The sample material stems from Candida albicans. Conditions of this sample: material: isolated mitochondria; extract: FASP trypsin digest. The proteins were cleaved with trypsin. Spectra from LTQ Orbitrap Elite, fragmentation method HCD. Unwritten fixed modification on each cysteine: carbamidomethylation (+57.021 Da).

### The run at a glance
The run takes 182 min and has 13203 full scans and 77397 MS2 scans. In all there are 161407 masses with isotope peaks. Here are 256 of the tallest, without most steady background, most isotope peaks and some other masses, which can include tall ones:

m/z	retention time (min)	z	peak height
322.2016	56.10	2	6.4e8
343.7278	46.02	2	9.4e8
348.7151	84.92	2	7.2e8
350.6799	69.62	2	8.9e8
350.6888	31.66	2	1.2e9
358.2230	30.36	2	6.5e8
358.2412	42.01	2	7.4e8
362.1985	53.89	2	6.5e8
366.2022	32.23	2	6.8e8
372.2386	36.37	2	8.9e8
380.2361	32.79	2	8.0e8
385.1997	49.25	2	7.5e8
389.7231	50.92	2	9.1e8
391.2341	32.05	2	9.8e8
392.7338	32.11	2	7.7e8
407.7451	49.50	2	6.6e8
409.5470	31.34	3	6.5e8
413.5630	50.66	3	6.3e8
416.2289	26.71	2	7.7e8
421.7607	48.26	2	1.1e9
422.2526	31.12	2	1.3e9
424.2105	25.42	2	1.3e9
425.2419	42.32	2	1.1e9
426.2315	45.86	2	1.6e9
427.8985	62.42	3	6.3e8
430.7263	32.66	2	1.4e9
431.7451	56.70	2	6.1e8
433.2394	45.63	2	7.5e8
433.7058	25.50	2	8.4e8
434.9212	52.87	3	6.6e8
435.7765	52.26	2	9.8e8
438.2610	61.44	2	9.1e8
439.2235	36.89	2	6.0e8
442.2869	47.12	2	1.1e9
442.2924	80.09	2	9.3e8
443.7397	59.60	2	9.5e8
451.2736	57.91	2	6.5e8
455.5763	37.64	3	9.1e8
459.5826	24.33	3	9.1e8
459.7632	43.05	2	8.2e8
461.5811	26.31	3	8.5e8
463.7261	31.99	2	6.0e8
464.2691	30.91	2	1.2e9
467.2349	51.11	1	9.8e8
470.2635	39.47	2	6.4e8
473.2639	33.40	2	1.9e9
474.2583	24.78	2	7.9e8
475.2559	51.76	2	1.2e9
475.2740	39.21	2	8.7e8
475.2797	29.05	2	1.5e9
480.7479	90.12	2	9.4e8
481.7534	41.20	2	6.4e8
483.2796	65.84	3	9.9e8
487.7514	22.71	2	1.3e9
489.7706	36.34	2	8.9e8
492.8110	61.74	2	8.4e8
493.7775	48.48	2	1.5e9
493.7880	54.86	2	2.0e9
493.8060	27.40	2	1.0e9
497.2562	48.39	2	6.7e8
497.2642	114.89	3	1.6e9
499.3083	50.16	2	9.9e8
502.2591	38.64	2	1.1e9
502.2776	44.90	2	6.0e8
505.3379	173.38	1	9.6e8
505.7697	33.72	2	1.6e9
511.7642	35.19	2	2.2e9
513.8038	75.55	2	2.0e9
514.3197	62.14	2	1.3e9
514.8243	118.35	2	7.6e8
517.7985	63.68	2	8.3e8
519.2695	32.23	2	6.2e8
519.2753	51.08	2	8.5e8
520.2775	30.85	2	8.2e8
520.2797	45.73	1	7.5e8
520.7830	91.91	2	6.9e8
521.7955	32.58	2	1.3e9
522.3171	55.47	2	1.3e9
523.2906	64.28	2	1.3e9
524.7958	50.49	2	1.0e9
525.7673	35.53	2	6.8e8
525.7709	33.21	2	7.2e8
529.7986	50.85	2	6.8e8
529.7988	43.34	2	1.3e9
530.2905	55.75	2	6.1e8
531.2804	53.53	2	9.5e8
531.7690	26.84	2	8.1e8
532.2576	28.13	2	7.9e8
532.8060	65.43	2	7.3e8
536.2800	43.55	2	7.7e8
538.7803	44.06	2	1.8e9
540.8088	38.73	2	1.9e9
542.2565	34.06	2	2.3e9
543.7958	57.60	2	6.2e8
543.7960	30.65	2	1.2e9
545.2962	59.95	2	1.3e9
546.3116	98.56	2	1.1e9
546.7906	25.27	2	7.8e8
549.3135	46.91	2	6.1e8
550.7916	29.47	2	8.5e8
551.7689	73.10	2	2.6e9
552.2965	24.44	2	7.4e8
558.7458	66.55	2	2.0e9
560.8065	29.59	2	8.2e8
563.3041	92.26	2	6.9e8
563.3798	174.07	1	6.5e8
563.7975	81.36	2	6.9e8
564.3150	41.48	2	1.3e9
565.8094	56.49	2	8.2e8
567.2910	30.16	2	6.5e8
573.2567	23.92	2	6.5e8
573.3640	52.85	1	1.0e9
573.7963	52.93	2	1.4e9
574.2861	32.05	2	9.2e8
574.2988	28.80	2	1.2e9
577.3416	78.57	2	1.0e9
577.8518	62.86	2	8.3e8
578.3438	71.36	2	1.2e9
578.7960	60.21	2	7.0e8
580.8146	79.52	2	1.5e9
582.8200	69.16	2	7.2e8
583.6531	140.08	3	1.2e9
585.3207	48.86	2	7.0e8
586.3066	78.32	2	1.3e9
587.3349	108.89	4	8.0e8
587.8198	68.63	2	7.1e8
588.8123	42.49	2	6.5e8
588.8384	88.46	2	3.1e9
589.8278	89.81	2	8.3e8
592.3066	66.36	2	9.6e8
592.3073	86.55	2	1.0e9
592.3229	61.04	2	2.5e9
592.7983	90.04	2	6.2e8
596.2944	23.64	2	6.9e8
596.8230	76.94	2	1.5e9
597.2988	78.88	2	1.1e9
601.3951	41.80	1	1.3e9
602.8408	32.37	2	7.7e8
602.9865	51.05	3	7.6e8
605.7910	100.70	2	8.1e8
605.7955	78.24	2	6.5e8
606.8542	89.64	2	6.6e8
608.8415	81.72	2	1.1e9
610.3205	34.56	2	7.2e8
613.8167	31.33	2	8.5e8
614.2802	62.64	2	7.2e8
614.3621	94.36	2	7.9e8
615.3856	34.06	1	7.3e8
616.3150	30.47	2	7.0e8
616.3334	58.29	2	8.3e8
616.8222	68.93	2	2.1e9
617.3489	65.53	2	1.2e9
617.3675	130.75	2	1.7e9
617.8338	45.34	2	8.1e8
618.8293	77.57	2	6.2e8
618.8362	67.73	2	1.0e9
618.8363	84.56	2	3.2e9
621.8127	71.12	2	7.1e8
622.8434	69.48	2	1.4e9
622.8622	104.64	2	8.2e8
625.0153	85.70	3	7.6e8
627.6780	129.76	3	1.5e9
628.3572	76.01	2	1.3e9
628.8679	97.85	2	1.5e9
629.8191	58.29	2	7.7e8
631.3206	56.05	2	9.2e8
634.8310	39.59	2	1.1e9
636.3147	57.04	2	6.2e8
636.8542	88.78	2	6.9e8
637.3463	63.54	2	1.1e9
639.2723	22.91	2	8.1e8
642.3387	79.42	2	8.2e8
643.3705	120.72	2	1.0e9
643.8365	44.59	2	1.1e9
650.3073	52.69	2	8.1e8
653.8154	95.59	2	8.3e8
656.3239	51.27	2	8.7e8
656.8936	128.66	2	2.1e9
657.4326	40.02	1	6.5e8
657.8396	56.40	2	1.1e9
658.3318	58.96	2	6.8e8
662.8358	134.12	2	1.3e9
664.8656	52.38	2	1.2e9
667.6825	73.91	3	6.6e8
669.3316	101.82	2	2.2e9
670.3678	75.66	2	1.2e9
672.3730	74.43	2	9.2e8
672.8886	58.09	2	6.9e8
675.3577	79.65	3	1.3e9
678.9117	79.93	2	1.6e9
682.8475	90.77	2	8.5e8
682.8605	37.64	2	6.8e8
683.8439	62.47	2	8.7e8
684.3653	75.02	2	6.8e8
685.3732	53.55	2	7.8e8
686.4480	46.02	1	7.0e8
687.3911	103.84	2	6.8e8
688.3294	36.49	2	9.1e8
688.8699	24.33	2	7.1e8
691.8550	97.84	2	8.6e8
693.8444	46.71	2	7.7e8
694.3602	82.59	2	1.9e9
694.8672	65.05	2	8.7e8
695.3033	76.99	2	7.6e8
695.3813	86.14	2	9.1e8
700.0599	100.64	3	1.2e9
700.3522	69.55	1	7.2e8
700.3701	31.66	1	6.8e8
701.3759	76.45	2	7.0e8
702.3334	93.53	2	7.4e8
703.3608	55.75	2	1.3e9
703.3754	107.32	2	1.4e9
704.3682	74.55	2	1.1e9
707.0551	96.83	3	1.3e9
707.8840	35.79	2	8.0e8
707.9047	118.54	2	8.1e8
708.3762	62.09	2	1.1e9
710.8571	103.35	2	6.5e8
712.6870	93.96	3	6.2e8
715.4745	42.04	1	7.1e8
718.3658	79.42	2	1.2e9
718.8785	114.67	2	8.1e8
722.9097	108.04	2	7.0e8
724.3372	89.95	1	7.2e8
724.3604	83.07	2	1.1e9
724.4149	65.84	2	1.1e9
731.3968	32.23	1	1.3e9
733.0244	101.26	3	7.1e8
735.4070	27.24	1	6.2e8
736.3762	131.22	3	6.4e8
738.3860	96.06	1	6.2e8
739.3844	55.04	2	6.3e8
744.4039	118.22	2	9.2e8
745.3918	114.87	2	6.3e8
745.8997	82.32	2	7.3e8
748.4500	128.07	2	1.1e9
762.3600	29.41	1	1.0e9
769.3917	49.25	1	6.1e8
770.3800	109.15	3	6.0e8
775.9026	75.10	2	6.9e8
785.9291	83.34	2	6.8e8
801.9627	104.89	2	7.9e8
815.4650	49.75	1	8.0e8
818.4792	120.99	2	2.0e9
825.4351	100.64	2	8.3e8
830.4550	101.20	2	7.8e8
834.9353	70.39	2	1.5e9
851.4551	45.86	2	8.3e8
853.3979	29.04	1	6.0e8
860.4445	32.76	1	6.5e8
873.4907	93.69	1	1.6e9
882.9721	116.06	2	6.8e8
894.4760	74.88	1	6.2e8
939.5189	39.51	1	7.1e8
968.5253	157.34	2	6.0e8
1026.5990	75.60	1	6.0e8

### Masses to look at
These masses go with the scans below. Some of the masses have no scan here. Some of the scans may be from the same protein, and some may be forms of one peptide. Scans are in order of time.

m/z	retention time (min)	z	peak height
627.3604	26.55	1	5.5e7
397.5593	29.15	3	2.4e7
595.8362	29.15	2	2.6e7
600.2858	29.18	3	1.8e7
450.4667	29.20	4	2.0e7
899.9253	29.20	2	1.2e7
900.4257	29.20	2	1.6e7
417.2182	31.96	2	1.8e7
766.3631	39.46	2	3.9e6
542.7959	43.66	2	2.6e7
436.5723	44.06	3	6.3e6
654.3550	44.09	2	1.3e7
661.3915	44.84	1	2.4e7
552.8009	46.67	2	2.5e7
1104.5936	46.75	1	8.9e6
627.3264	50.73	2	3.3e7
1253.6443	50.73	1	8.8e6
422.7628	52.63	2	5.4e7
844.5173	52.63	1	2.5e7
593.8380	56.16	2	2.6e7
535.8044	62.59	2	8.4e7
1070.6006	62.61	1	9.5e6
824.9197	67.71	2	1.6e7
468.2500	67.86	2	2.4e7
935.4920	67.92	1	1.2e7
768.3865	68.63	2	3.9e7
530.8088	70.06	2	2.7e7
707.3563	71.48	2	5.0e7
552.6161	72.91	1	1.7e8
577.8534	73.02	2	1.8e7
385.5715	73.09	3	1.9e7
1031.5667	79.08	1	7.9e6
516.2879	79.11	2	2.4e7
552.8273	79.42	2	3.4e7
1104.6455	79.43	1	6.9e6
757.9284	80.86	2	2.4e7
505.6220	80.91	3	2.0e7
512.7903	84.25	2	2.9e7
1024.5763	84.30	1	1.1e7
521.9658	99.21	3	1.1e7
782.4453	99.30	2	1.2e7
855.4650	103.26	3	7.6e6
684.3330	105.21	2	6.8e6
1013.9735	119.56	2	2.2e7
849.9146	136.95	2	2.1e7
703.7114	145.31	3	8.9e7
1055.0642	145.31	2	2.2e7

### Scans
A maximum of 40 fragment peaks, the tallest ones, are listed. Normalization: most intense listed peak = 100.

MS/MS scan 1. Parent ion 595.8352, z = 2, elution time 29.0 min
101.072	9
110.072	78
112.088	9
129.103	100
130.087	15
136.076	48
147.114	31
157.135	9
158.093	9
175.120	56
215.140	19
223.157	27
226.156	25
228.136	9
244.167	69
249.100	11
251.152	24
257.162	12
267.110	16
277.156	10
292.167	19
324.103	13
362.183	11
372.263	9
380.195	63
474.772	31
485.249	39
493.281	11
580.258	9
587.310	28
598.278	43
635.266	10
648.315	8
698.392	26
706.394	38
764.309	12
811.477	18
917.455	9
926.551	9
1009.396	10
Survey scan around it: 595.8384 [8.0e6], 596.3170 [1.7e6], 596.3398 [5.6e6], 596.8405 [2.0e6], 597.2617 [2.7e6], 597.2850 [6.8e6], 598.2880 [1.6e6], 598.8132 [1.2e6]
Matches:
* LEHIYYKPK	high, 99%
Fragment assignments: 147.114 y1 | 244.167 y2 | 372.263 y3 | 698.392 y5 | 811.477 y6 | 474.772 y7²⁺ | 380.195 b3 | 493.281 b4 | 129.103 y1-H2O | 130.087 y1-NH3 | 226.156 y2-H2O | 362.183 b3-H2O | 215.140 a2 | 223.157 internal-HI-CO | 249.100 internal-EH-H2O | 251.152 internal-HI | 267.110 internal-EH | 277.156 internal-IY | 292.167 internal-YK | 110.072 imm. H | 136.076 imm. Y
Likely co-fragmented peptide: RVNDYPTAVR, charge 2, m/z 595.82; its peaks: 175.120 y1 | 485.249 b4 | 648.315 b5 | 706.394 y6 | 917.455 b8

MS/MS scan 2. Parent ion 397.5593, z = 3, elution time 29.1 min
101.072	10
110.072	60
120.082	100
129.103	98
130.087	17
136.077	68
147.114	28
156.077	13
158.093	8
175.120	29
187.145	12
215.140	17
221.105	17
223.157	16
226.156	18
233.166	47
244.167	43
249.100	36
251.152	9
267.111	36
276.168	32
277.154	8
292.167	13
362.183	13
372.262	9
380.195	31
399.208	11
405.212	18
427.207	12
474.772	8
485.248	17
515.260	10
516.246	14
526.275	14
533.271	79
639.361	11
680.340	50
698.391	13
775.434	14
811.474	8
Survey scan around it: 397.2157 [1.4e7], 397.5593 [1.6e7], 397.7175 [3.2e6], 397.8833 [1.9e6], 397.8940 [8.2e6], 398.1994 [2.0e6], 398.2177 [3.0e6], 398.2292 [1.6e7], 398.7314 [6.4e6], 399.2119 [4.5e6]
The same neutral mass as scan 1, in a different charge state and at about the same time. Shared peaks include that scan's b3, y1, y2, y3, y5, y6 and y7²⁺.
Matches:
* LEHIYYKPK	high, 99%
Fragment assignments: 147.114 y1 | 244.167 y2 | 372.262 y3 | 698.391 y5 | 811.474 y6 | 474.772 y7²⁺ | 380.195 b3 | 129.103 y1-H2O | 130.087 y1-NH3 | 226.156 y2-H2O | 362.183 b3-H2O | 215.140 a2 | 110.072 imm. H | 136.077 imm. Y

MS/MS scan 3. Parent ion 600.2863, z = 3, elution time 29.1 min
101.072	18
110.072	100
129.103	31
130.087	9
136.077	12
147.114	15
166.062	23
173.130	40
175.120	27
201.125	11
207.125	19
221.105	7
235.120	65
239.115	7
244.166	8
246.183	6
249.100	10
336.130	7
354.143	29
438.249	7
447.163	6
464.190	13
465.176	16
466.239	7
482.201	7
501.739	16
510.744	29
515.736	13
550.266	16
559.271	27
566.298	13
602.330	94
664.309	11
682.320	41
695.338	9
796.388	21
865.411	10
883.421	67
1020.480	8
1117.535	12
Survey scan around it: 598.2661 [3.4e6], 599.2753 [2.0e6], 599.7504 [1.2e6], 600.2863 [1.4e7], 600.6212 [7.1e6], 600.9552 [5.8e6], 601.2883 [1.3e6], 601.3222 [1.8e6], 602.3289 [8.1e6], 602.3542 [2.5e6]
Matches:
* SLQHTDPHSTEYVER	high, 99%
Fragment assignments: 175.120 y1 | 566.298 y4 | 695.338 y5 | 796.388 y6 | 883.421 y7 | 1020.480 y8 | 510.744 y8²⁺ | 1117.535 y9 | 559.271 y9²⁺ | 201.125 b2 | 466.239 b4 | 682.320 b6 | 865.411 y7-H2O | 501.739 y8-H2O²⁺ | 550.266 b5-NH3 | 664.309 b6-H2O | 173.130 a2 | 438.249 a4 | 207.125 internal-PH-CO | 221.105 internal-HT-H2O | 235.120 internal-PH | 239.115 internal-HT | 336.130 internal-HTD-H2O | 354.143 internal-HTD | 482.201 internal-QHTD | 101.072 imm. Q | 110.072 imm. H | 136.077 imm. Y

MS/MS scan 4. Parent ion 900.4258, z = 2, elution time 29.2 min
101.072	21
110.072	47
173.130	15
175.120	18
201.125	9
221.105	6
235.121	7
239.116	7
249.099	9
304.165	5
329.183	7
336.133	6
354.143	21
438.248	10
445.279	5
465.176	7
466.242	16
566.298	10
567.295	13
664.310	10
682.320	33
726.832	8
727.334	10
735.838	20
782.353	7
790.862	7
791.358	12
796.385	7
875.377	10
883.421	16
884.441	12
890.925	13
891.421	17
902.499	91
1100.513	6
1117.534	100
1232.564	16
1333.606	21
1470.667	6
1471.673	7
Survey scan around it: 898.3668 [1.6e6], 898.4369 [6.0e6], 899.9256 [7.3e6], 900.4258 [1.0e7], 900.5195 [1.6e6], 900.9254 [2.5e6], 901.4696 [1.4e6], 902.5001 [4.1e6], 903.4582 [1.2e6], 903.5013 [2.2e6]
Matches:
* SLQHTDPHSTEYVER with an M+1 precursor	high, 99%
Fragment assignments: 175.120 y1 | 304.165 y2 | 566.298 y4 | 796.385 y6 | 883.421 y7 | 1117.534 y9 | 1232.564 y10 | 1333.606 y11 | 1470.667 y12 | 735.838 y12²⁺ | 201.125 b2 | 329.183 b3 | 466.242 b4 | 567.295 b5 | 682.320 b6 | 1100.513 y9-NH3 | 726.832 y12-H2O²⁺ | 727.334 y12-NH3²⁺ | 790.862 y13-H2O²⁺ | 791.358 y13-NH3²⁺ | 664.310 b6-H2O | 173.130 a2 | 438.248 a4 | 890.925 parent-H2O²⁺ | 891.421 parent-NH3²⁺ | 221.105 internal-HT-H2O | 235.121 internal-PH | 239.116 internal-HT | 336.133 internal-HTD-H2O | 354.143 internal-HTD | 101.072 imm. Q | 110.072 imm. H | 1471.673 y12 13C

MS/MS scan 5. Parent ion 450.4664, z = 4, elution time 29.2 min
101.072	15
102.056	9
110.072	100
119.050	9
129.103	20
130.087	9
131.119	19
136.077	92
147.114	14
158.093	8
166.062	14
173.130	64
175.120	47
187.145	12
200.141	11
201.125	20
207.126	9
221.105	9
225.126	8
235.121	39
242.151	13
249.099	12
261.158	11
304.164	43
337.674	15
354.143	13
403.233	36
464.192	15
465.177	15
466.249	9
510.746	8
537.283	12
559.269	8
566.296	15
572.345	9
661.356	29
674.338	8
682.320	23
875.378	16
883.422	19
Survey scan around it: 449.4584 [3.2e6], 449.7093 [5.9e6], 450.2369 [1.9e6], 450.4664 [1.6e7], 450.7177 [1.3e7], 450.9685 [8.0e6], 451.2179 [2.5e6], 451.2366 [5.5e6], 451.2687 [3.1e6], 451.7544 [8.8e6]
The same neutral mass as scan 3, in a different charge state and at about the same time. Shared peaks include scan 3's b2, b4, b6, y1, y4, y7, y8²⁺ and y9²⁺.
Matches:
* SLQHTDPHSTEYVER	high, 99%
Fragment assignments: 175.120 y1 | 304.164 y2 | 403.233 y3 | 566.296 y4 | 883.422 y7 | 510.746 y8²⁺ | 559.269 y9²⁺ | 201.125 b2 | 466.249 b4 | 682.320 b6 | 158.093 y1-NH3 | 173.130 a2 | 207.126 internal-PH-CO | 235.121 internal-PH | 242.151 internal-LQ | 354.143 internal-HTD | 101.072 imm. Q | 102.056 imm. E | 110.072 imm. H | 136.077 imm. Y

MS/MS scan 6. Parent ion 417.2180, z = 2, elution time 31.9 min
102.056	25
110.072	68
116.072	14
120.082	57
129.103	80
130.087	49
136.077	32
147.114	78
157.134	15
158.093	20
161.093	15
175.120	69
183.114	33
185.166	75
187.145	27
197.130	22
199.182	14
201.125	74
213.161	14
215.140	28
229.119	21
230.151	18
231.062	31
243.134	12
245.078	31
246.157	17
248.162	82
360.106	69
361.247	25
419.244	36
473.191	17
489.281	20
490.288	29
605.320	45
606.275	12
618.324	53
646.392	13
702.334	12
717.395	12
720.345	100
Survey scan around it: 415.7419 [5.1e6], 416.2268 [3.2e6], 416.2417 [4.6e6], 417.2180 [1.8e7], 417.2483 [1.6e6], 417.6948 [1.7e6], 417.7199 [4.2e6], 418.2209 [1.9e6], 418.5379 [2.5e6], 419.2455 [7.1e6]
Matches:
* LDDELTK	high, 99%
Fragment assignments: 147.114 y1 | 248.162 y2 | 361.247 y3 | 490.288 y4 | 605.320 y5 | 720.345 y6 | 229.119 b2 | 473.191 b4 | 129.103 y1-H2O | 130.087 y1-NH3 | 230.151 y2-H2O | 702.334 y6-H2O | 201.125 a2 | 360.106 internal-DDE | 102.056 imm. E

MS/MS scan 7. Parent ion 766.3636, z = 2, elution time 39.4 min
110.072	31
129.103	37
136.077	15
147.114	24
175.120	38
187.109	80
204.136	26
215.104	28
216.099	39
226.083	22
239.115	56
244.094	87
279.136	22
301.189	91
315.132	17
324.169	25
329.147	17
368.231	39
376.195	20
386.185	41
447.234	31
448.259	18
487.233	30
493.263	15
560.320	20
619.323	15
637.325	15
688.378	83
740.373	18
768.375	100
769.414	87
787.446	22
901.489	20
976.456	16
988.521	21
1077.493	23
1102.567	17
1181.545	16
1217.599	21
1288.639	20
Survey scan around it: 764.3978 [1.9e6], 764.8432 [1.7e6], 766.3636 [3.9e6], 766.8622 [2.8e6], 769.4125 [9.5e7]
Matches:
* NEADNSNVGALASNR	high, 99%
Fragment assignments: 175.120 y1 | 376.195 y3 | 447.234 y4 | 560.320 y5 | 688.378 y7 | 787.446 y8 | 901.489 y9 | 988.521 y10 | 1102.567 y11 | 1217.599 y12 | 1288.639 y13 | 244.094 b2 | 315.132 b3 | 226.083 b2-H2O | 216.099 a2

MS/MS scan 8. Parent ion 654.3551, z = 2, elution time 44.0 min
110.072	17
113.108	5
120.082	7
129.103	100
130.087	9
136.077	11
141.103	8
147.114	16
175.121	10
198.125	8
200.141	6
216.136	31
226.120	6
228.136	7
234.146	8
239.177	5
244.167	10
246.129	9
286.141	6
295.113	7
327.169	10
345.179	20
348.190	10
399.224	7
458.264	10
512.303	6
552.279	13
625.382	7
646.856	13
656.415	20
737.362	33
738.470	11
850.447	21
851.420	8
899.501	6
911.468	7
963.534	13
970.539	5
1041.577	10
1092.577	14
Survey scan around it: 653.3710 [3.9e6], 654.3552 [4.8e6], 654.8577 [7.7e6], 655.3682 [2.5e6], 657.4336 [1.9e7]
Matches:
* SKELLGQGFNSK	high, 99%
Fragment assignments: 147.114 y1 | 234.146 y2 | 348.190 y3 | 552.279 y5 | 737.362 y7 | 850.447 y8 | 963.534 y9 | 1092.577 y10 | 216.136 b2 | 345.179 b3 | 458.264 b4 | 129.103 y1-H2O | 130.087 y1-NH3 | 198.125 b2-H2O | 327.169 b3-H2O | 120.082 imm. F

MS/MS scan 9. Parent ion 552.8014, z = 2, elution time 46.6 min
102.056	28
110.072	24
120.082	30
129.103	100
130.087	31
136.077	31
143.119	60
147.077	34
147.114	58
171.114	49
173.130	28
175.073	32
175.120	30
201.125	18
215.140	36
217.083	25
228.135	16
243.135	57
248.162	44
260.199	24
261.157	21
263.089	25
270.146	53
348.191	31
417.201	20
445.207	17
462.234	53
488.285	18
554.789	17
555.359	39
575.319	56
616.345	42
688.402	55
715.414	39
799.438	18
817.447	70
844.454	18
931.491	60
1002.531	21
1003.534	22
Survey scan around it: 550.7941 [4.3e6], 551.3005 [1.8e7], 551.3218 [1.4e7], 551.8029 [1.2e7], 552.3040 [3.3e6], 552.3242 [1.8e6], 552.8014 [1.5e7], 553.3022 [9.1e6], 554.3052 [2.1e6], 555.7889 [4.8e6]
Matches:
* SSIEIINSNK	high, 99%
Fragment assignments: 147.114 y1 | 261.157 y2 | 348.191 y3 | 462.234 y4 | 575.319 y5 | 688.402 y6 | 817.447 y7 | 175.073 b2 | 417.201 b4 | 844.454 b8 | 129.103 y1-H2O | 130.087 y1-NH3 | 445.207 y4-NH3 | 799.438 y7-H2O | 270.146 b3-H2O | 147.077 a2 | 102.056 imm. E
Likely co-fragmented peptide: VASEVQELAR, charge 2, m/z 551.30; its peaks: 171.114 b2 | 175.120 y1 | 488.285 y4 | 616.345 y5 | 715.414 y6 | 931.491 y8 | 1002.531 y9

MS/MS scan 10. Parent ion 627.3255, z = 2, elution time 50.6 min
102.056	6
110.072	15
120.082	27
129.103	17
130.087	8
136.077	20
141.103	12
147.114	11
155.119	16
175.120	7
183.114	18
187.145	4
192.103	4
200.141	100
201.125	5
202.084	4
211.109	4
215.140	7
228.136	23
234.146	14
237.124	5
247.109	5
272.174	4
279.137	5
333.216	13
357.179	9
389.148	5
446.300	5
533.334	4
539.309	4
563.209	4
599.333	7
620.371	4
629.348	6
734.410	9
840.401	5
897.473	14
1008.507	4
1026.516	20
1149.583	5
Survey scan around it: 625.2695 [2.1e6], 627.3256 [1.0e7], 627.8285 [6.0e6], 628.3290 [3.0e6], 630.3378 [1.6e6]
Matches:
* NIEYNSSIVSK	high, 99%
Fragment assignments: 147.114 y1 | 234.146 y2 | 333.216 y3 | 446.300 y4 | 533.334 y5 | 620.371 y6 | 734.410 y7 | 897.473 y8 | 1026.516 y9 | 228.136 b2 | 357.179 b3 | 129.103 y1-H2O | 130.087 y1-NH3 | 1008.507 y9-H2O | 211.109 b2-NH3 | 200.141 a2 | 183.114 internal-SI-H2O | 201.125 internal-SI | 202.084 internal-NS | 102.056 imm. E | 136.077 imm. Y

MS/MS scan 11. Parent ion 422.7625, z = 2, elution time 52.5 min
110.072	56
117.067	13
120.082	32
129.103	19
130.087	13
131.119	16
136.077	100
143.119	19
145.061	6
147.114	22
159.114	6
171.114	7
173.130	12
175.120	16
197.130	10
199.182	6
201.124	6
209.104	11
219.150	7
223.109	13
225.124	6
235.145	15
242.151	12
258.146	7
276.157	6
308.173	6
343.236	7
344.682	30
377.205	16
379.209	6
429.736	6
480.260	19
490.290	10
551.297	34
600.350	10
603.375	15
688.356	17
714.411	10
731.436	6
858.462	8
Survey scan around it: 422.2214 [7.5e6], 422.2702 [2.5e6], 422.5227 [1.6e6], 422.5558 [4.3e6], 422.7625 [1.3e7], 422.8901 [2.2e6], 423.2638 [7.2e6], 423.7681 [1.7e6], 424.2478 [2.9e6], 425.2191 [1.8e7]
Matches:
* IQLLTEK	high, 99%
Fragment assignments: 147.114 y1 | 276.157 y2 | 377.205 y3 | 490.290 y4 | 603.375 y5 | 731.436 y6 | 242.151 b2 | 129.103 y1-H2O | 130.087 y1-NH3 | 258.146 y2-H2O | 714.411 y6-NH3 | 225.124 b2-NH3
Likely co-fragmented peptide: GSYVGIHATGFR, charge 3, m/z 422.22; its peaks: 145.061 b2 | 175.120 y1 | 379.209 y3 | 480.260 y4 | 551.297 y5 | 688.356 y6 | 858.462 y8

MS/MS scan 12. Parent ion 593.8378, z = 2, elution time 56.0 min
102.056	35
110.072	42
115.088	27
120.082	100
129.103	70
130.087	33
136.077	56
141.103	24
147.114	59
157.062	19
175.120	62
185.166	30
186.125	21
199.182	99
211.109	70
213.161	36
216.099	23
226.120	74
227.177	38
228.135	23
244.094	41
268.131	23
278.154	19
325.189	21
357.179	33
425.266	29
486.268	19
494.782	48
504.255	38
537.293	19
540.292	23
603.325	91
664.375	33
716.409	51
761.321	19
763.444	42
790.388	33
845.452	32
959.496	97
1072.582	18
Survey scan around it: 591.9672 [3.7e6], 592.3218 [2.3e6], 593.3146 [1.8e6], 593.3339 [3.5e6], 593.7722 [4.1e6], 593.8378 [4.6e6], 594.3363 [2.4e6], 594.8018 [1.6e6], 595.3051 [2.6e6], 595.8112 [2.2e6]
Matches:
* ILNEIVNSQR with an M+1 precursor	high, 99%
Fragment assignments: 175.120 y1 | 504.255 y4 | 603.325 y5 | 716.409 y6 | 845.452 y7 | 959.496 y8 | 1072.582 y9 | 227.177 b2 | 199.182 a2 | 357.179 internal-LNE | 102.056 imm. E

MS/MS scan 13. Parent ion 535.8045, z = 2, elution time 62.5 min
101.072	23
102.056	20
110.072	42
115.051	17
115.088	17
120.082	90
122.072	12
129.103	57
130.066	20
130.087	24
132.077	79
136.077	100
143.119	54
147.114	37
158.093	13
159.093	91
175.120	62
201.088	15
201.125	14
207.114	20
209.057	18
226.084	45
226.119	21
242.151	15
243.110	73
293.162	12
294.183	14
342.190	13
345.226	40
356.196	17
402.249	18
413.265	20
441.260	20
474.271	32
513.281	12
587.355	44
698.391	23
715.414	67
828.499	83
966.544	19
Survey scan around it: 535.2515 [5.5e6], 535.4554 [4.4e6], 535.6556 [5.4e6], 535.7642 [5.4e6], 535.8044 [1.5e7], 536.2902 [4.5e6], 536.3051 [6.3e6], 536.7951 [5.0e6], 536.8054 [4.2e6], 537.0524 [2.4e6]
Matches:
* NQLQIEGLR	high, 99%
Fragment assignments: 175.120 y1 | 345.226 y3 | 474.271 y4 | 587.355 y5 | 294.183 y5²⁺ | 715.414 y6 | 828.499 y7 | 243.110 b2 | 356.196 b3 | 158.093 y1-NH3 | 698.391 y6-NH3 | 226.084 b2-NH3 | 101.072 imm. Q | 102.056 imm. E

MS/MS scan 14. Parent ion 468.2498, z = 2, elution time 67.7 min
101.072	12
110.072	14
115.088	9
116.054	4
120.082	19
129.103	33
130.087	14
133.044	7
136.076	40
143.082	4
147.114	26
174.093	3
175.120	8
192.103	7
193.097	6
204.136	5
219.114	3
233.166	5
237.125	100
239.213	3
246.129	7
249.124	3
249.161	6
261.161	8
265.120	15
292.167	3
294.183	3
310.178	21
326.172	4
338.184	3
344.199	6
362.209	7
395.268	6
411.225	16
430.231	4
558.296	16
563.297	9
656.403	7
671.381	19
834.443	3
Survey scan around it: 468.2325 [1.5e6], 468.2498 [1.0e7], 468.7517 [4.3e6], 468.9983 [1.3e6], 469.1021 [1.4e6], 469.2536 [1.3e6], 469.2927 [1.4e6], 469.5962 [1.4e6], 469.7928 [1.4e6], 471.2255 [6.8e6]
Matches:
* TYIFTYK	high, 99%
Fragment assignments: 147.114 y1 | 310.178 y2 | 411.225 y3 | 558.296 y4 | 671.381 y5 | 834.443 y6 | 265.120 b2 | 129.103 y1-H2O | 130.087 y1-NH3 | 292.167 y2-H2O | 237.125 a2 | 233.166 internal-IF-CO | 249.124 internal-FT | 261.161 internal-IF | 344.199 internal-IFT-H2O | 362.209 internal-IFT | 120.082 imm. F | 136.076 imm. Y

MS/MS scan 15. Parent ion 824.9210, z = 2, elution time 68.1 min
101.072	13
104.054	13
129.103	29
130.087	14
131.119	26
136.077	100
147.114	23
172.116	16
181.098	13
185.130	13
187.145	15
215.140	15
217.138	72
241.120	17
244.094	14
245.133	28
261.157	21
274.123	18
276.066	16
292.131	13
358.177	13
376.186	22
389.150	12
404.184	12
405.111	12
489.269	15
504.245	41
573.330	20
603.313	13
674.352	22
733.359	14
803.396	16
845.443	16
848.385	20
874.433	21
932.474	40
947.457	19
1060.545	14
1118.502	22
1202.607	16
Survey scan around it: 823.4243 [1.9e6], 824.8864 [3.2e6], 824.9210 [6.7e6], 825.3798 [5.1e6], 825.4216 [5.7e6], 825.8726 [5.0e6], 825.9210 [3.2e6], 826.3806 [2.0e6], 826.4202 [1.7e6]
Matches:
* MITTGNVSGGEIIDNK	high, 99%
Fragment assignments: 147.114 y1 | 261.157 y2 | 376.186 y3 | 489.269 y4 | 845.443 y8 | 932.474 y9 | 1202.607 y12 | 245.133 b2 | 129.103 y1-H2O | 130.087 y1-NH3 | 358.177 y3-H2O | 217.138 a2 | 244.094 internal-GGE | 104.054 imm. M
Likely co-fragmented peptide: LCDEALVDCPTVEK, charge 2, m/z 824.89; its peaks: 274.123 b2 | 389.150 b3 | 573.330 y5 | 733.359 y6 | 848.385 y7 | 947.457 y8 | 1060.545 y9

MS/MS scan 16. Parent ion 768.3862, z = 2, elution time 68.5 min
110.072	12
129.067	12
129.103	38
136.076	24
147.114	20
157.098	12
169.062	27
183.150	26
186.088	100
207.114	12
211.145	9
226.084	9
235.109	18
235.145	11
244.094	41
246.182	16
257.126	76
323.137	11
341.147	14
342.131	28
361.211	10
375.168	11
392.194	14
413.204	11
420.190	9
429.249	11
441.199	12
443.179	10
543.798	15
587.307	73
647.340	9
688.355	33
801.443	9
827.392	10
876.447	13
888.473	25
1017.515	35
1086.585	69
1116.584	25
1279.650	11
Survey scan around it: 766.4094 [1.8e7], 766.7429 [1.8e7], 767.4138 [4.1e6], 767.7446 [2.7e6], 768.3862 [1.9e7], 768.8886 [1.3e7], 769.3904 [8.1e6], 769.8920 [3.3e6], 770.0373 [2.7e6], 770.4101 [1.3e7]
Matches:
* GQAYVESITPEDVK	high, 99%
Fragment assignments: 147.114 y1 | 246.182 y2 | 361.211 y3 | 587.307 y5 | 688.355 y6 | 801.443 y7 | 888.473 y8 | 1017.515 y9 | 1116.584 y10 | 1279.650 y11 | 186.088 b2 | 257.126 b3 | 420.190 b4 | 129.103 y1-H2O | 169.062 b2-NH3 | 392.194 a4 | 207.114 internal-AY-CO | 235.109 internal-AY | 342.131 internal-PED | 441.199 internal-PEDV | 443.179 internal-TPED | 136.076 imm. Y

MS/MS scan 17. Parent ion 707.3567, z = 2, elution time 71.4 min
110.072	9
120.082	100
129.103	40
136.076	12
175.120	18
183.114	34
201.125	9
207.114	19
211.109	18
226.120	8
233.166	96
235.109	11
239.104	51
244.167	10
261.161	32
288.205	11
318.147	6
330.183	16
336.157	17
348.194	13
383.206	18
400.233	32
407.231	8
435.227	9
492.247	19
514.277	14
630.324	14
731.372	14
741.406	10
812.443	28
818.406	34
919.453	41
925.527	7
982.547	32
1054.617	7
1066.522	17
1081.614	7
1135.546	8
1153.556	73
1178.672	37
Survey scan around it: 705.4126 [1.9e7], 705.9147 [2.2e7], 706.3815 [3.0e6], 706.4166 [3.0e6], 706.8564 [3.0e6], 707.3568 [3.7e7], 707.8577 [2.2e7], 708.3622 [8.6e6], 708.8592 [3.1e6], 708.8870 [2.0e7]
Matches:
* FISFTSTTEPQR	high, 99%
Fragment assignments: 175.120 y1 | 400.233 y3 | 630.324 y5 | 731.372 y6 | 818.406 y7 | 919.453 y8 | 1066.522 y9 | 1153.556 y10 | 261.161 b2 | 348.194 b3 | 383.206 y3-NH3 | 1135.546 y10-H2O | 330.183 b3-H2O | 233.166 a2 | 183.114 internal-IS-H2O | 201.125 internal-IS | 207.114 internal-SF-CO | 226.120 internal-PQ | 235.109 internal-SF | 318.147 internal-SFT-H2O | 336.157 internal-SFT | 120.082 imm. F

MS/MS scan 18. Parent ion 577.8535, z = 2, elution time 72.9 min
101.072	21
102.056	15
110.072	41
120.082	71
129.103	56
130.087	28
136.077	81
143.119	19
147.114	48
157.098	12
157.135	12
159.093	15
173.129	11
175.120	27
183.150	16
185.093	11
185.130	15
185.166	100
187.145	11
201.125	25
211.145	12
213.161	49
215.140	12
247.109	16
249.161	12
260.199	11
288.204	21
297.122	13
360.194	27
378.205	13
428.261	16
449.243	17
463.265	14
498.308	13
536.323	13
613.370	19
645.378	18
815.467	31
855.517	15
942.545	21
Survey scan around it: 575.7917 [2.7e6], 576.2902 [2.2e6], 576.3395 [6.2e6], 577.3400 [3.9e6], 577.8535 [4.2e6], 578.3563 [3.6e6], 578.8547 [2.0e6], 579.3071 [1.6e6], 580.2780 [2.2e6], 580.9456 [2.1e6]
Matches:
* VLSPIFHTLK	high, 99%
Fragment assignments: 147.114 y1 | 260.199 y2 | 498.308 y4 | 645.378 y5 | 855.517 y7 | 428.261 y7²⁺ | 942.545 y8 | 213.161 b2 | 129.103 y1-H2O | 130.087 y1-NH3 | 463.265 y8-NH3²⁺ | 185.166 a2 | 157.098 internal-SP-CO | 173.129 internal-LS-CO | 183.150 internal-PI-CO | 185.093 internal-SP | 187.145 internal-TL-CO | 201.125 internal-LS | 211.145 internal-PI | 215.140 internal-TL | 110.072 imm. H | 120.082 imm. F

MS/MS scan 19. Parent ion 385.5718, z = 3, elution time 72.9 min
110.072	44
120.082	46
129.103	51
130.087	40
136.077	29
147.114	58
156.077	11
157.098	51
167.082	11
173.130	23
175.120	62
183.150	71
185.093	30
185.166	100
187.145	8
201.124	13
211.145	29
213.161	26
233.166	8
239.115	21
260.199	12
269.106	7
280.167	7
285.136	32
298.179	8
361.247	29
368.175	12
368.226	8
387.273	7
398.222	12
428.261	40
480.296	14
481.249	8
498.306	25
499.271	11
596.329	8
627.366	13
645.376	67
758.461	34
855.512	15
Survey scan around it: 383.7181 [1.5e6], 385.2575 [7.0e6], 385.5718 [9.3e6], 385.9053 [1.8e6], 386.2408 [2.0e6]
The same neutral mass as scan 18, in a different charge state and at about the same time. Shared peaks include that scan's b2, y1, y2, y4, y5, y7 and y7²⁺.
Matches:
* VLSPIFHTLK	high, 99%
Fragment assignments: 147.114 y1 | 260.199 y2 | 361.247 y3 | 498.306 y4 | 645.376 y5 | 758.461 y6 | 855.512 y7 | 428.261 y7²⁺ | 213.161 b2 | 129.103 y1-H2O | 130.087 y1-NH3 | 480.296 y4-H2O | 627.366 y5-H2O | 185.166 a2 | 157.098 internal-SP-CO | 167.082 internal-SP-H2O | 173.130 internal-LS-CO | 183.150 internal-PI-CO | 185.093 internal-SP | 201.124 internal-LS | 211.145 internal-PI | 239.115 internal-HT | 280.167 internal-LSP-H2O | 285.136 internal-FH | 298.179 internal-LSP | 398.222 internal-IFH | 499.271 internal-IFHT | 110.072 imm. H | 120.082 imm. F

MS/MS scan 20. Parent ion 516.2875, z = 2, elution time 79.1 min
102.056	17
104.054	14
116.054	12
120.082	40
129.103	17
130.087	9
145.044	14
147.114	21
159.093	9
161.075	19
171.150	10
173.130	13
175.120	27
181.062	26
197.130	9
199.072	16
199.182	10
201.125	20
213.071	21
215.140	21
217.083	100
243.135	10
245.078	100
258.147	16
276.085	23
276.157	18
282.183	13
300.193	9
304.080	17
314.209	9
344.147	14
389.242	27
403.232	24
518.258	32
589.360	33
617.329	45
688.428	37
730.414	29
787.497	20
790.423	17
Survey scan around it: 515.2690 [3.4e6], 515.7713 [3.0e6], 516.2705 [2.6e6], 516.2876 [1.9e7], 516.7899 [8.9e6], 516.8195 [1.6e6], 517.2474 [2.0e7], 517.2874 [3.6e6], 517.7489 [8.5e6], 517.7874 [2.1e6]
Matches:
* DEVVSILEK	high, 99%
Fragment assignments: 147.114 y1 | 276.157 y2 | 389.242 y3 | 589.360 y5 | 688.428 y6 | 787.497 y7 | 245.078 b2 | 344.147 b3 | 129.103 y1-H2O | 130.087 y1-NH3 | 258.147 y2-H2O | 217.083 a2 | 173.130 internal-SI-CO | 201.125 internal-SI | 215.140 internal-LE-CO | 243.135 internal-LE | 282.183 internal-VSI-H2O | 300.193 internal-VSI | 314.209 internal-SIL | 102.056 imm. E

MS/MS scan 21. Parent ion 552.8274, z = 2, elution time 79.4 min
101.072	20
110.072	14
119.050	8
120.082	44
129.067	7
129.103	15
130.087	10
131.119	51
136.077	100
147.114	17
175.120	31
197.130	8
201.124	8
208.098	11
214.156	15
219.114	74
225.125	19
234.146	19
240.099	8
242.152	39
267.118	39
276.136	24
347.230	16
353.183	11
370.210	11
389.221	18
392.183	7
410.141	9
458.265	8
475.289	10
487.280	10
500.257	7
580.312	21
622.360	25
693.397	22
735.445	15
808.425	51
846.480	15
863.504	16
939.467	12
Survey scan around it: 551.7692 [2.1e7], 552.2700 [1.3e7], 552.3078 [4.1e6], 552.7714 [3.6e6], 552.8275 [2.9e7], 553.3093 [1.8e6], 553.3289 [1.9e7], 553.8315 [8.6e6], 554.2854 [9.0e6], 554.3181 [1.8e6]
Matches:
* LQQIFQLSK	high, 99%
Fragment assignments: 147.114 y1 | 234.146 y2 | 347.230 y3 | 475.289 y4 | 622.360 y5 | 735.445 y6 | 863.504 y7 | 242.152 b2 | 370.210 b3 | 129.103 y1-H2O | 130.087 y1-NH3 | 458.265 y4-NH3 | 846.480 y7-NH3 | 487.280 y8-H2O²⁺ | 225.125 b2-NH3 | 353.183 b3-NH3 | 214.156 a2 | 389.221 internal-QIF | 101.072 imm. Q | 120.082 imm. F
Likely co-fragmented peptide: YMDIYLER, charge 2, m/z 551.77; its peaks: 175.120 y1 | 410.141 b3 | 580.312 y4 | 693.397 y5 | 808.425 y6 | 939.467 y7

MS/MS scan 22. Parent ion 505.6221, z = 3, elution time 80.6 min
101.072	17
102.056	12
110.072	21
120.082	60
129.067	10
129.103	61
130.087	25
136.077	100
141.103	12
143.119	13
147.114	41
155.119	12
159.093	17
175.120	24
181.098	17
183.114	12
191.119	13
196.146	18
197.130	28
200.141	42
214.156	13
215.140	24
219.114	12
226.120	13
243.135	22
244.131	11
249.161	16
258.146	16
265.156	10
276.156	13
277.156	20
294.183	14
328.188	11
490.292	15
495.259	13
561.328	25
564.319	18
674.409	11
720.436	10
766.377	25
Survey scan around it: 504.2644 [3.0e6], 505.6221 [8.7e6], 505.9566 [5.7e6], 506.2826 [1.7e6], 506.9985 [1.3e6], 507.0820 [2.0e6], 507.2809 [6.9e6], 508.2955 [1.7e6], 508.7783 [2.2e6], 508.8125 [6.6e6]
Matches:
* NIDKLEQIATLEK	fairly high, 90%
Fragment assignments: 147.114 y1 | 276.156 y2 | 490.292 y4 | 561.328 y5 | 674.409 y6 | 129.103 y1-H2O | 130.087 y1-NH3 | 258.146 y2-H2O | 200.141 a2 | 101.072 imm. Q | 102.056 imm. E

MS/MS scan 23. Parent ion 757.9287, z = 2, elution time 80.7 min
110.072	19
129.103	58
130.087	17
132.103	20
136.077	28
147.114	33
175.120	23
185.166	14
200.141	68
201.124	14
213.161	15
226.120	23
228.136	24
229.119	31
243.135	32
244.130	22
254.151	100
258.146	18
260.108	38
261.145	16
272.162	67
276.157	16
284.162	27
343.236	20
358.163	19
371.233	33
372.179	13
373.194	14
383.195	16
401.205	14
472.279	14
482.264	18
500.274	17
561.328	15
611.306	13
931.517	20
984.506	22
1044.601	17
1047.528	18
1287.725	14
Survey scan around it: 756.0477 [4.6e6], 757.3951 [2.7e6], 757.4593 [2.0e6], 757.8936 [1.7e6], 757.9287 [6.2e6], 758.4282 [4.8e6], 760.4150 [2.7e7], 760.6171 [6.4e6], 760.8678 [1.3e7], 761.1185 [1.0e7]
The same neutral mass as scan 22, in a different charge state and at about the same time. Recurring here: that scan's y1, y2 and y5.
Matches:
* NIDKLEQIATLEK	high, 99%
Fragment assignments: 147.114 y1 | 276.157 y2 | 561.328 y5 | 931.517 y8 | 1044.601 y9 | 1287.725 y11 | 228.136 b2 | 129.103 y1-H2O | 130.087 y1-NH3 | 258.146 y2-H2O | 371.233 y3-H2O | 472.279 y4-H2O | 200.141 a2

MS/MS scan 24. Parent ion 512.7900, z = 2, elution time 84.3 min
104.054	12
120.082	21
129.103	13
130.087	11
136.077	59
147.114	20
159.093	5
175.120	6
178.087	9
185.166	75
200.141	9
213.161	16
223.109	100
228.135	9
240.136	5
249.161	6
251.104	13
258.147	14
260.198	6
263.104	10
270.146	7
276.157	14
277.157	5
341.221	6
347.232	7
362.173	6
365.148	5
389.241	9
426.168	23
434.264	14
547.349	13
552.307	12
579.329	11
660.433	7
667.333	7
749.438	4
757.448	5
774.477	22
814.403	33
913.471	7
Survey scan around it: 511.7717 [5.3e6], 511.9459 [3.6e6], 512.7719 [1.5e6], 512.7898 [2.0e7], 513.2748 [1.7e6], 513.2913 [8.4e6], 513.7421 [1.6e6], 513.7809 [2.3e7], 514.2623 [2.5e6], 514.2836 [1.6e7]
Matches:
* SYNLLSSIK	high, 99%
Fragment assignments: 147.114 y1 | 260.198 y2 | 347.232 y3 | 434.264 y4 | 547.349 y5 | 660.433 y6 | 774.477 y7 | 251.104 b2 | 365.148 b3 | 129.103 y1-H2O | 130.087 y1-NH3 | 757.448 y7-NH3 | 223.109 a2 | 200.141 internal-NL-CO | 228.135 internal-NL | 341.221 internal-NLL | 136.077 imm. Y

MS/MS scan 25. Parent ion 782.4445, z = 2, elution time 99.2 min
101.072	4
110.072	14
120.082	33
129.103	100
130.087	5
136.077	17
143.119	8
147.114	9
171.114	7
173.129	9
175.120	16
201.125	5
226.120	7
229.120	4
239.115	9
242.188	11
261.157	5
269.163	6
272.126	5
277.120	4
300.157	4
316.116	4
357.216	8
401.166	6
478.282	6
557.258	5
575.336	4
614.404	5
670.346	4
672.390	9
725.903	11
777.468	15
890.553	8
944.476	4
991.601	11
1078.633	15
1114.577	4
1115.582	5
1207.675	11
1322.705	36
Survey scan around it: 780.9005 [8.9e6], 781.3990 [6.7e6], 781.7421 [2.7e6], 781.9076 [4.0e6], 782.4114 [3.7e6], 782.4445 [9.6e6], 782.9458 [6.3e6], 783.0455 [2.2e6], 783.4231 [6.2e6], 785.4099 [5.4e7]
Matches:
* LKDESTIYNLIVR	high, 99%
Fragment assignments: 175.120 y1 | 614.404 y5 | 777.468 y6 | 890.553 y7 | 991.601 y8 | 1078.633 y9 | 1207.675 y10 | 1322.705 y11 | 725.903 y12²⁺ | 242.188 b2 | 357.216 b3 | 136.077 imm. Y

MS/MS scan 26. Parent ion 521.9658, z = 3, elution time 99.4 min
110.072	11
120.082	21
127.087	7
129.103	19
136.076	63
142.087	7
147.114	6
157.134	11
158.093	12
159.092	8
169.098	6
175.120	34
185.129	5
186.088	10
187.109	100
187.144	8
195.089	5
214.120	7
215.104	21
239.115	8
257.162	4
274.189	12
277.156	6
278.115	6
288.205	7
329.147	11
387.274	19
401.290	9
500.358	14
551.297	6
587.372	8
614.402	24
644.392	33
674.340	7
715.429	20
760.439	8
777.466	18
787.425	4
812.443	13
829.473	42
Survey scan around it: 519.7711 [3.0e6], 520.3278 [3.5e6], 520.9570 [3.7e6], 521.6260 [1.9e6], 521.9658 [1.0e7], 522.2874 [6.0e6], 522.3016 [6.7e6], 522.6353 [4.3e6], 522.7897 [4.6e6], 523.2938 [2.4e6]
Same neutral mass as scan 25, in a different charge state and at about the same time. The peaks in common include that scan's y1, y5 and y6.
Matches:
* LKDESTIYNLIVR	high, 99%
Fragment assignments: 175.120 y1 | 274.189 y2 | 387.274 y3 | 500.358 y4 | 614.402 y5 | 777.466 y6 | 674.340 b6 | 787.425 b7 | 158.093 y1-NH3 | 257.162 y2-NH3 | 760.439 y6-NH3 | 136.076 imm. Y
Likely co-fragmented peptide: DVNAGWLIR, charge 2, m/z 522.29; its peaks: 215.104 b2 | 288.205 y2 | 329.147 b3 | 401.290 y3 | 587.372 y4 | 644.392 y5 | 715.429 y6 | 829.473 y7

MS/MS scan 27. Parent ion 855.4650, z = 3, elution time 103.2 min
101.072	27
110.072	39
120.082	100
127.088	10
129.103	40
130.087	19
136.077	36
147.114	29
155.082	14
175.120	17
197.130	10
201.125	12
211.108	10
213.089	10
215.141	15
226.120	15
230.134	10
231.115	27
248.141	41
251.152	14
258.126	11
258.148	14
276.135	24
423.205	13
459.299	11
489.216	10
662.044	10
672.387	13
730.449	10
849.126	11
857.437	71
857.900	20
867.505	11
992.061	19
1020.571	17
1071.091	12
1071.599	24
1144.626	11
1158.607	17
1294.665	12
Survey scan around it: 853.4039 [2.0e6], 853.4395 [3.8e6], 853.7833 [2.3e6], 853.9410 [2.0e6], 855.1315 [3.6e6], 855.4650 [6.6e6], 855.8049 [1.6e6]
Matches:
* QFFTGPPESIKDHIVHASIALQK with an M+1 precursor	fairly high, 90%
Fragment assignments: 147.114 y1 | 459.299 y4 | 730.449 y7 | 867.505 y8 | 992.061 y18²⁺ | 1020.571 y19²⁺ | 1071.091 y20²⁺ | 1144.626 y21²⁺ | 276.135 b2 | 423.205 b3 | 129.103 y1-H2O | 130.087 y1-NH3 | 258.148 y2-NH3 | 258.126 b2-H2O | 101.072 a1 | 248.141 a2 | 849.126 parent-H2O³⁺ | 127.088 internal-GP-CO | 155.082 internal-GP | 201.125 internal-SI | 251.152 internal-HI | 110.072 imm. H | 120.082 imm. F | 1071.599 y20²⁺ 13C

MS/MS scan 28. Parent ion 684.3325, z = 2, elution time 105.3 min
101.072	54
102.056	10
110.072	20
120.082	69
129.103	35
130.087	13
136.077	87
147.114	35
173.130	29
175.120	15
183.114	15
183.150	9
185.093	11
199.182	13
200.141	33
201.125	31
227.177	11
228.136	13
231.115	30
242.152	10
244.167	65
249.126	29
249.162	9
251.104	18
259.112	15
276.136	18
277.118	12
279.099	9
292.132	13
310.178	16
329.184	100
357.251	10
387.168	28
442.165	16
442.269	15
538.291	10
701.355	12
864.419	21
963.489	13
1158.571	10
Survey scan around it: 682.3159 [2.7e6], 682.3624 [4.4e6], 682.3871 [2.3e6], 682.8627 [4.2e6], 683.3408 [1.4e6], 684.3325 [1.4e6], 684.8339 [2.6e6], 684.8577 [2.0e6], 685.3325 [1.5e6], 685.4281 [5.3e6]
Matches:
* EFQVYYDLYK	high, 99%
Fragment assignments: 147.114 y1 | 310.178 y2 | 538.291 y4 | 701.355 y5 | 864.419 y6 | 963.489 y7 | 277.118 b2 | 129.103 y1-H2O | 130.087 y1-NH3 | 259.112 b2-H2O | 387.168 b3-H2O | 102.056 a1 | 249.126 a2 | 442.165 internal-YYD | 101.072 imm. Q | 120.082 imm. F | 136.077 imm. Y

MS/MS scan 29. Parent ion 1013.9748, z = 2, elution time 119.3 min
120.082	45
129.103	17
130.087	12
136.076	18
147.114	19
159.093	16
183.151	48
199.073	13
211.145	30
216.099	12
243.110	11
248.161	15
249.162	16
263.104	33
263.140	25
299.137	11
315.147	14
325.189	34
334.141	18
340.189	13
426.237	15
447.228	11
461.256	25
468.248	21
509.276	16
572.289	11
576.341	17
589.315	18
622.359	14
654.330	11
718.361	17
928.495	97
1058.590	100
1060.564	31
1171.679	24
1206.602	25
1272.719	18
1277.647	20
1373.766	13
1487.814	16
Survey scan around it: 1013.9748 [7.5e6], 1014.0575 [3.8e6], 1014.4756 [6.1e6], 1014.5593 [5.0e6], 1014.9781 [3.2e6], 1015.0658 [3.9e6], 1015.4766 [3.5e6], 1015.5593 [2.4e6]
Matches:
* FDASSNQAFMPLEQWQK	high, 99%
Fragment assignments: 147.114 y1 | 461.256 y3 | 589.315 y4 | 718.361 y5 | 928.495 y7 | 1206.602 y9 | 1277.647 y10 | 263.104 b2 | 334.141 b3 | 129.103 y1-H2O | 130.087 y1-NH3 | 572.289 y4-NH3 | 340.189 internal-PLE | 468.248 internal-PLEQ | 654.330 internal-PLEQW | 120.082 imm. F | 159.093 imm. W
Likely co-fragmented peptide: ESIPINTTLPSNALSQITK, charge 2, m/z 1014.06; its peaks: 248.161 y2 | 576.341 y5 | 1058.590 y10 | 1171.679 y11 | 1272.719 y12 | 1373.766 y13 | 1487.814 y14

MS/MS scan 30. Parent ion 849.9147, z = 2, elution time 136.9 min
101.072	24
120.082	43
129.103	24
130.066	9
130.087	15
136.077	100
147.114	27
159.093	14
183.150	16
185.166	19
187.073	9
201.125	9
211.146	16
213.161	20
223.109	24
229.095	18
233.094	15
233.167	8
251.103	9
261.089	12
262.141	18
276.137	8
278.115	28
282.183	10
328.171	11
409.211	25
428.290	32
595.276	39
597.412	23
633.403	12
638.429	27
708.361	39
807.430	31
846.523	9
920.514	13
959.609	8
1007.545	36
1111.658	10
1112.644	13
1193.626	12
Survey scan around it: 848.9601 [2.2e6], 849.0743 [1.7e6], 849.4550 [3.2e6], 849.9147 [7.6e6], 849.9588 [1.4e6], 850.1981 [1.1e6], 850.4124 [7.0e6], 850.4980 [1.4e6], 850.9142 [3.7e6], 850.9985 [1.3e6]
Matches:
* YNNNWSIVLGEFDK	high, 99%
Fragment assignments: 147.114 y1 | 262.141 y2 | 409.211 y3 | 595.276 y5 | 708.361 y6 | 807.430 y7 | 920.514 y8 | 1007.545 y9 | 1193.626 y10 | 278.115 b2 | 129.103 y1-H2O | 130.087 y1-NH3 | 261.089 b2-NH3 | 185.166 internal-IV-CO | 187.073 internal-GE | 201.125 internal-SI | 213.161 internal-IV | 229.095 internal-NN | 120.082 imm. F | 136.077 imm. Y | 159.093 imm. W

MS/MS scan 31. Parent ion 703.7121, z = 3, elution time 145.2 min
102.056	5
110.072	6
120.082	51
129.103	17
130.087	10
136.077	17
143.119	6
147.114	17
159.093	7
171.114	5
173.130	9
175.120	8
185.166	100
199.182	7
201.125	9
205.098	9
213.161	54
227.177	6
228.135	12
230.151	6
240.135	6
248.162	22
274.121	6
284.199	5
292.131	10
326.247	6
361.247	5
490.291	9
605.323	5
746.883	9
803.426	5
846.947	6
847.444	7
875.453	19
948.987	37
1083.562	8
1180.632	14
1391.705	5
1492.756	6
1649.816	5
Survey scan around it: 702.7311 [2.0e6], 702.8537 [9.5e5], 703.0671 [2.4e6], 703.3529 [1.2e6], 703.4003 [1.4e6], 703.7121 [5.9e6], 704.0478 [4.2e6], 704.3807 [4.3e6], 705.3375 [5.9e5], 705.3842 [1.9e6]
Compared with scan 6, this peptide measures about 1275.69 Da heavier. Recurring here: that scan's y1, y2, y3, y4 and y5.
Matches:
* VIFGSITSSIDRLDDELTK	high, 99%
Fragment assignments: 147.114 y1 | 248.162 y2 | 361.247 y3 | 490.291 y4 | 605.323 y5 | 1391.705 y12 | 1492.756 y13 | 746.883 y13²⁺ | 803.426 y14²⁺ | 846.947 y15²⁺ | 875.453 y16²⁺ | 948.987 y17²⁺ | 213.161 b2 | 129.103 y1-H2O | 130.087 y1-NH3 | 230.151 y2-H2O | 185.166 a2 | 173.130 internal-SI-CO | 201.125 internal-SI | 205.098 internal-FG | 274.121 internal-FGS-H2O | 292.131 internal-FGS | 102.056 imm. E | 120.082 imm. F | 847.444 y15²⁺ 13C

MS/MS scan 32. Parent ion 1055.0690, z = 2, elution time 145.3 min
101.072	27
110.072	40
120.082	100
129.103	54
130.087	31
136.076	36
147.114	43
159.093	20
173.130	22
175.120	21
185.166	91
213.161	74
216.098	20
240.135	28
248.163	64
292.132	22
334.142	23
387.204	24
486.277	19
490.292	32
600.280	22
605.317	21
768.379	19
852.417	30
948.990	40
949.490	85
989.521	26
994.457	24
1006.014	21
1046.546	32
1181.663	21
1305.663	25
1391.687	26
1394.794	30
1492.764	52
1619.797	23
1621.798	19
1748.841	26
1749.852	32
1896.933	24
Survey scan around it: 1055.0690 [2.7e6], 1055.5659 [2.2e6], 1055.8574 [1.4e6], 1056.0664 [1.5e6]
The same neutral mass as scan 31, at another charge and at about the same time. The peaks in common include scan 31's b2, y1, y2, y4, y5, y12, y13 and y17²⁺.
Matches:
* VIFGSITSSIDRLDDELTK	fairly high, 90%
Fragment assignments: 147.114 y1 | 248.163 y2 | 490.292 y4 | 605.317 y5 | 989.521 y8 | 1391.687 y12 | 1492.764 y13 | 1749.852 y16 | 1896.933 y17 | 948.990 y17²⁺ | 213.161 b2 | 1619.797 b15 | 1748.841 b16 | 129.103 y1-H2O | 130.087 y1-NH3 | 486.277 b5-H2O | 185.166 a2 | 1046.546 parent-NH3²⁺ | 292.132 internal-FGS | 120.082 imm. F | 949.490 y17²⁺ 13C

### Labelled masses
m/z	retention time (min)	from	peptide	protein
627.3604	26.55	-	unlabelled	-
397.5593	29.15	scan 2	LEHIYYKPK	NIP1
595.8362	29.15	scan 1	LEHIYYKPK	NIP1
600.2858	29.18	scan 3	SLQHTDPHSTEYVER	NIP1
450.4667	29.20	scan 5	SLQHTDPHSTEYVER	NIP1
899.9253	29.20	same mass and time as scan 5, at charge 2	SLQHTDPHSTEYVER	NIP1
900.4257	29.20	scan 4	SLQHTDPHSTEYVER with an M+1 precursor	NIP1
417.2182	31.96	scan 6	LDDELTK	NIP1
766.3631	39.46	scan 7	NEADNSNVGALASNR	NIP1
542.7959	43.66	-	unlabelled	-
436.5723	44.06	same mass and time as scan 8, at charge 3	SKELLGQGFNSK	NIP1
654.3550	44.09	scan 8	SKELLGQGFNSK	NIP1
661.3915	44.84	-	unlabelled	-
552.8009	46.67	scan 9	SSIEIINSNK	NIP1
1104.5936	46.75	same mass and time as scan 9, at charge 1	SSIEIINSNK	NIP1
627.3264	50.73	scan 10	NIEYNSSIVSK	NIP1
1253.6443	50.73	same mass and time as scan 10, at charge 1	NIEYNSSIVSK	NIP1
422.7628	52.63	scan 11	IQLLTEK	NIP1
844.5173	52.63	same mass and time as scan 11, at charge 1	IQLLTEK	NIP1
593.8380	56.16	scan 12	ILNEIVNSQR with an M+1 precursor	NIP1
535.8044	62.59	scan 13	NQLQIEGLR	NIP1
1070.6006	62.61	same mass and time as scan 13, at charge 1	NQLQIEGLR	NIP1
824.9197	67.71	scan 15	MITTGNVSGGEIIDNK	NIP1
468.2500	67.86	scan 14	TYIFTYK	NIP1
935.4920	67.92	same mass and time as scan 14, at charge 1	TYIFTYK	NIP1
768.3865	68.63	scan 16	GQAYVESITPEDVK	NIP1
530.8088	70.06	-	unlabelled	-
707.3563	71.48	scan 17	FISFTSTTEPQR	NIP1
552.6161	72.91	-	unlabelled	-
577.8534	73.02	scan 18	VLSPIFHTLK	NIP1
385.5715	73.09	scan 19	VLSPIFHTLK	NIP1
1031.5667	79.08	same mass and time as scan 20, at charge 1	DEVVSILEK	NIP1
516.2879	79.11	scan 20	DEVVSILEK	NIP1
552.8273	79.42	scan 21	LQQIFQLSK	NIP1
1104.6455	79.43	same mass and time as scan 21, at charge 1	LQQIFQLSK	NIP1
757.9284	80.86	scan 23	NIDKLEQIATLEK	NIP1
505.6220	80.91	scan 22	NIDKLEQIATLEK	NIP1
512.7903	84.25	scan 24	SYNLLSSIK	NIP1
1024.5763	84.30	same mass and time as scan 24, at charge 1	SYNLLSSIK	NIP1
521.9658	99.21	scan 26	LKDESTIYNLIVR	NIP1
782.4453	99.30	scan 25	LKDESTIYNLIVR	NIP1
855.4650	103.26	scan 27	QFFTGPPESIKDHIVHASIALQK with an M+1 precursor	NIP1
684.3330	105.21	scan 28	EFQVYYDLYK	NIP1
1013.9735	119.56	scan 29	FDASSNQAFMPLEQWQK	NIP1
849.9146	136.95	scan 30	YNNNWSIVLGEFDK	NIP1
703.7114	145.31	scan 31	VIFGSITSSIDRLDDELTK	NIP1
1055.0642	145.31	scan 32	VIFGSITSSIDRLDDELTK	NIP1

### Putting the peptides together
- Scans 1, 2, 3, 4, 5, 6, 7, 8, 9, 10, 11, 12, 13, 14, 15, 16, 17, 18, 19, 20, 21, 22, 23, 24, 25, 26, 27, 28, 29, 30, 31 and 32: 25 peptides of Eukaryotic translation initiation factor 3 subunit C (NIP1, Q5AML1). These scans cover residues 109-132, 196-205, 232-256, 266-278, 304-320, 364-424, 438-446, 459-469, 561-582, 653-675, 681-689, 706-721, 732-777 and 791-797 of its 874 residues.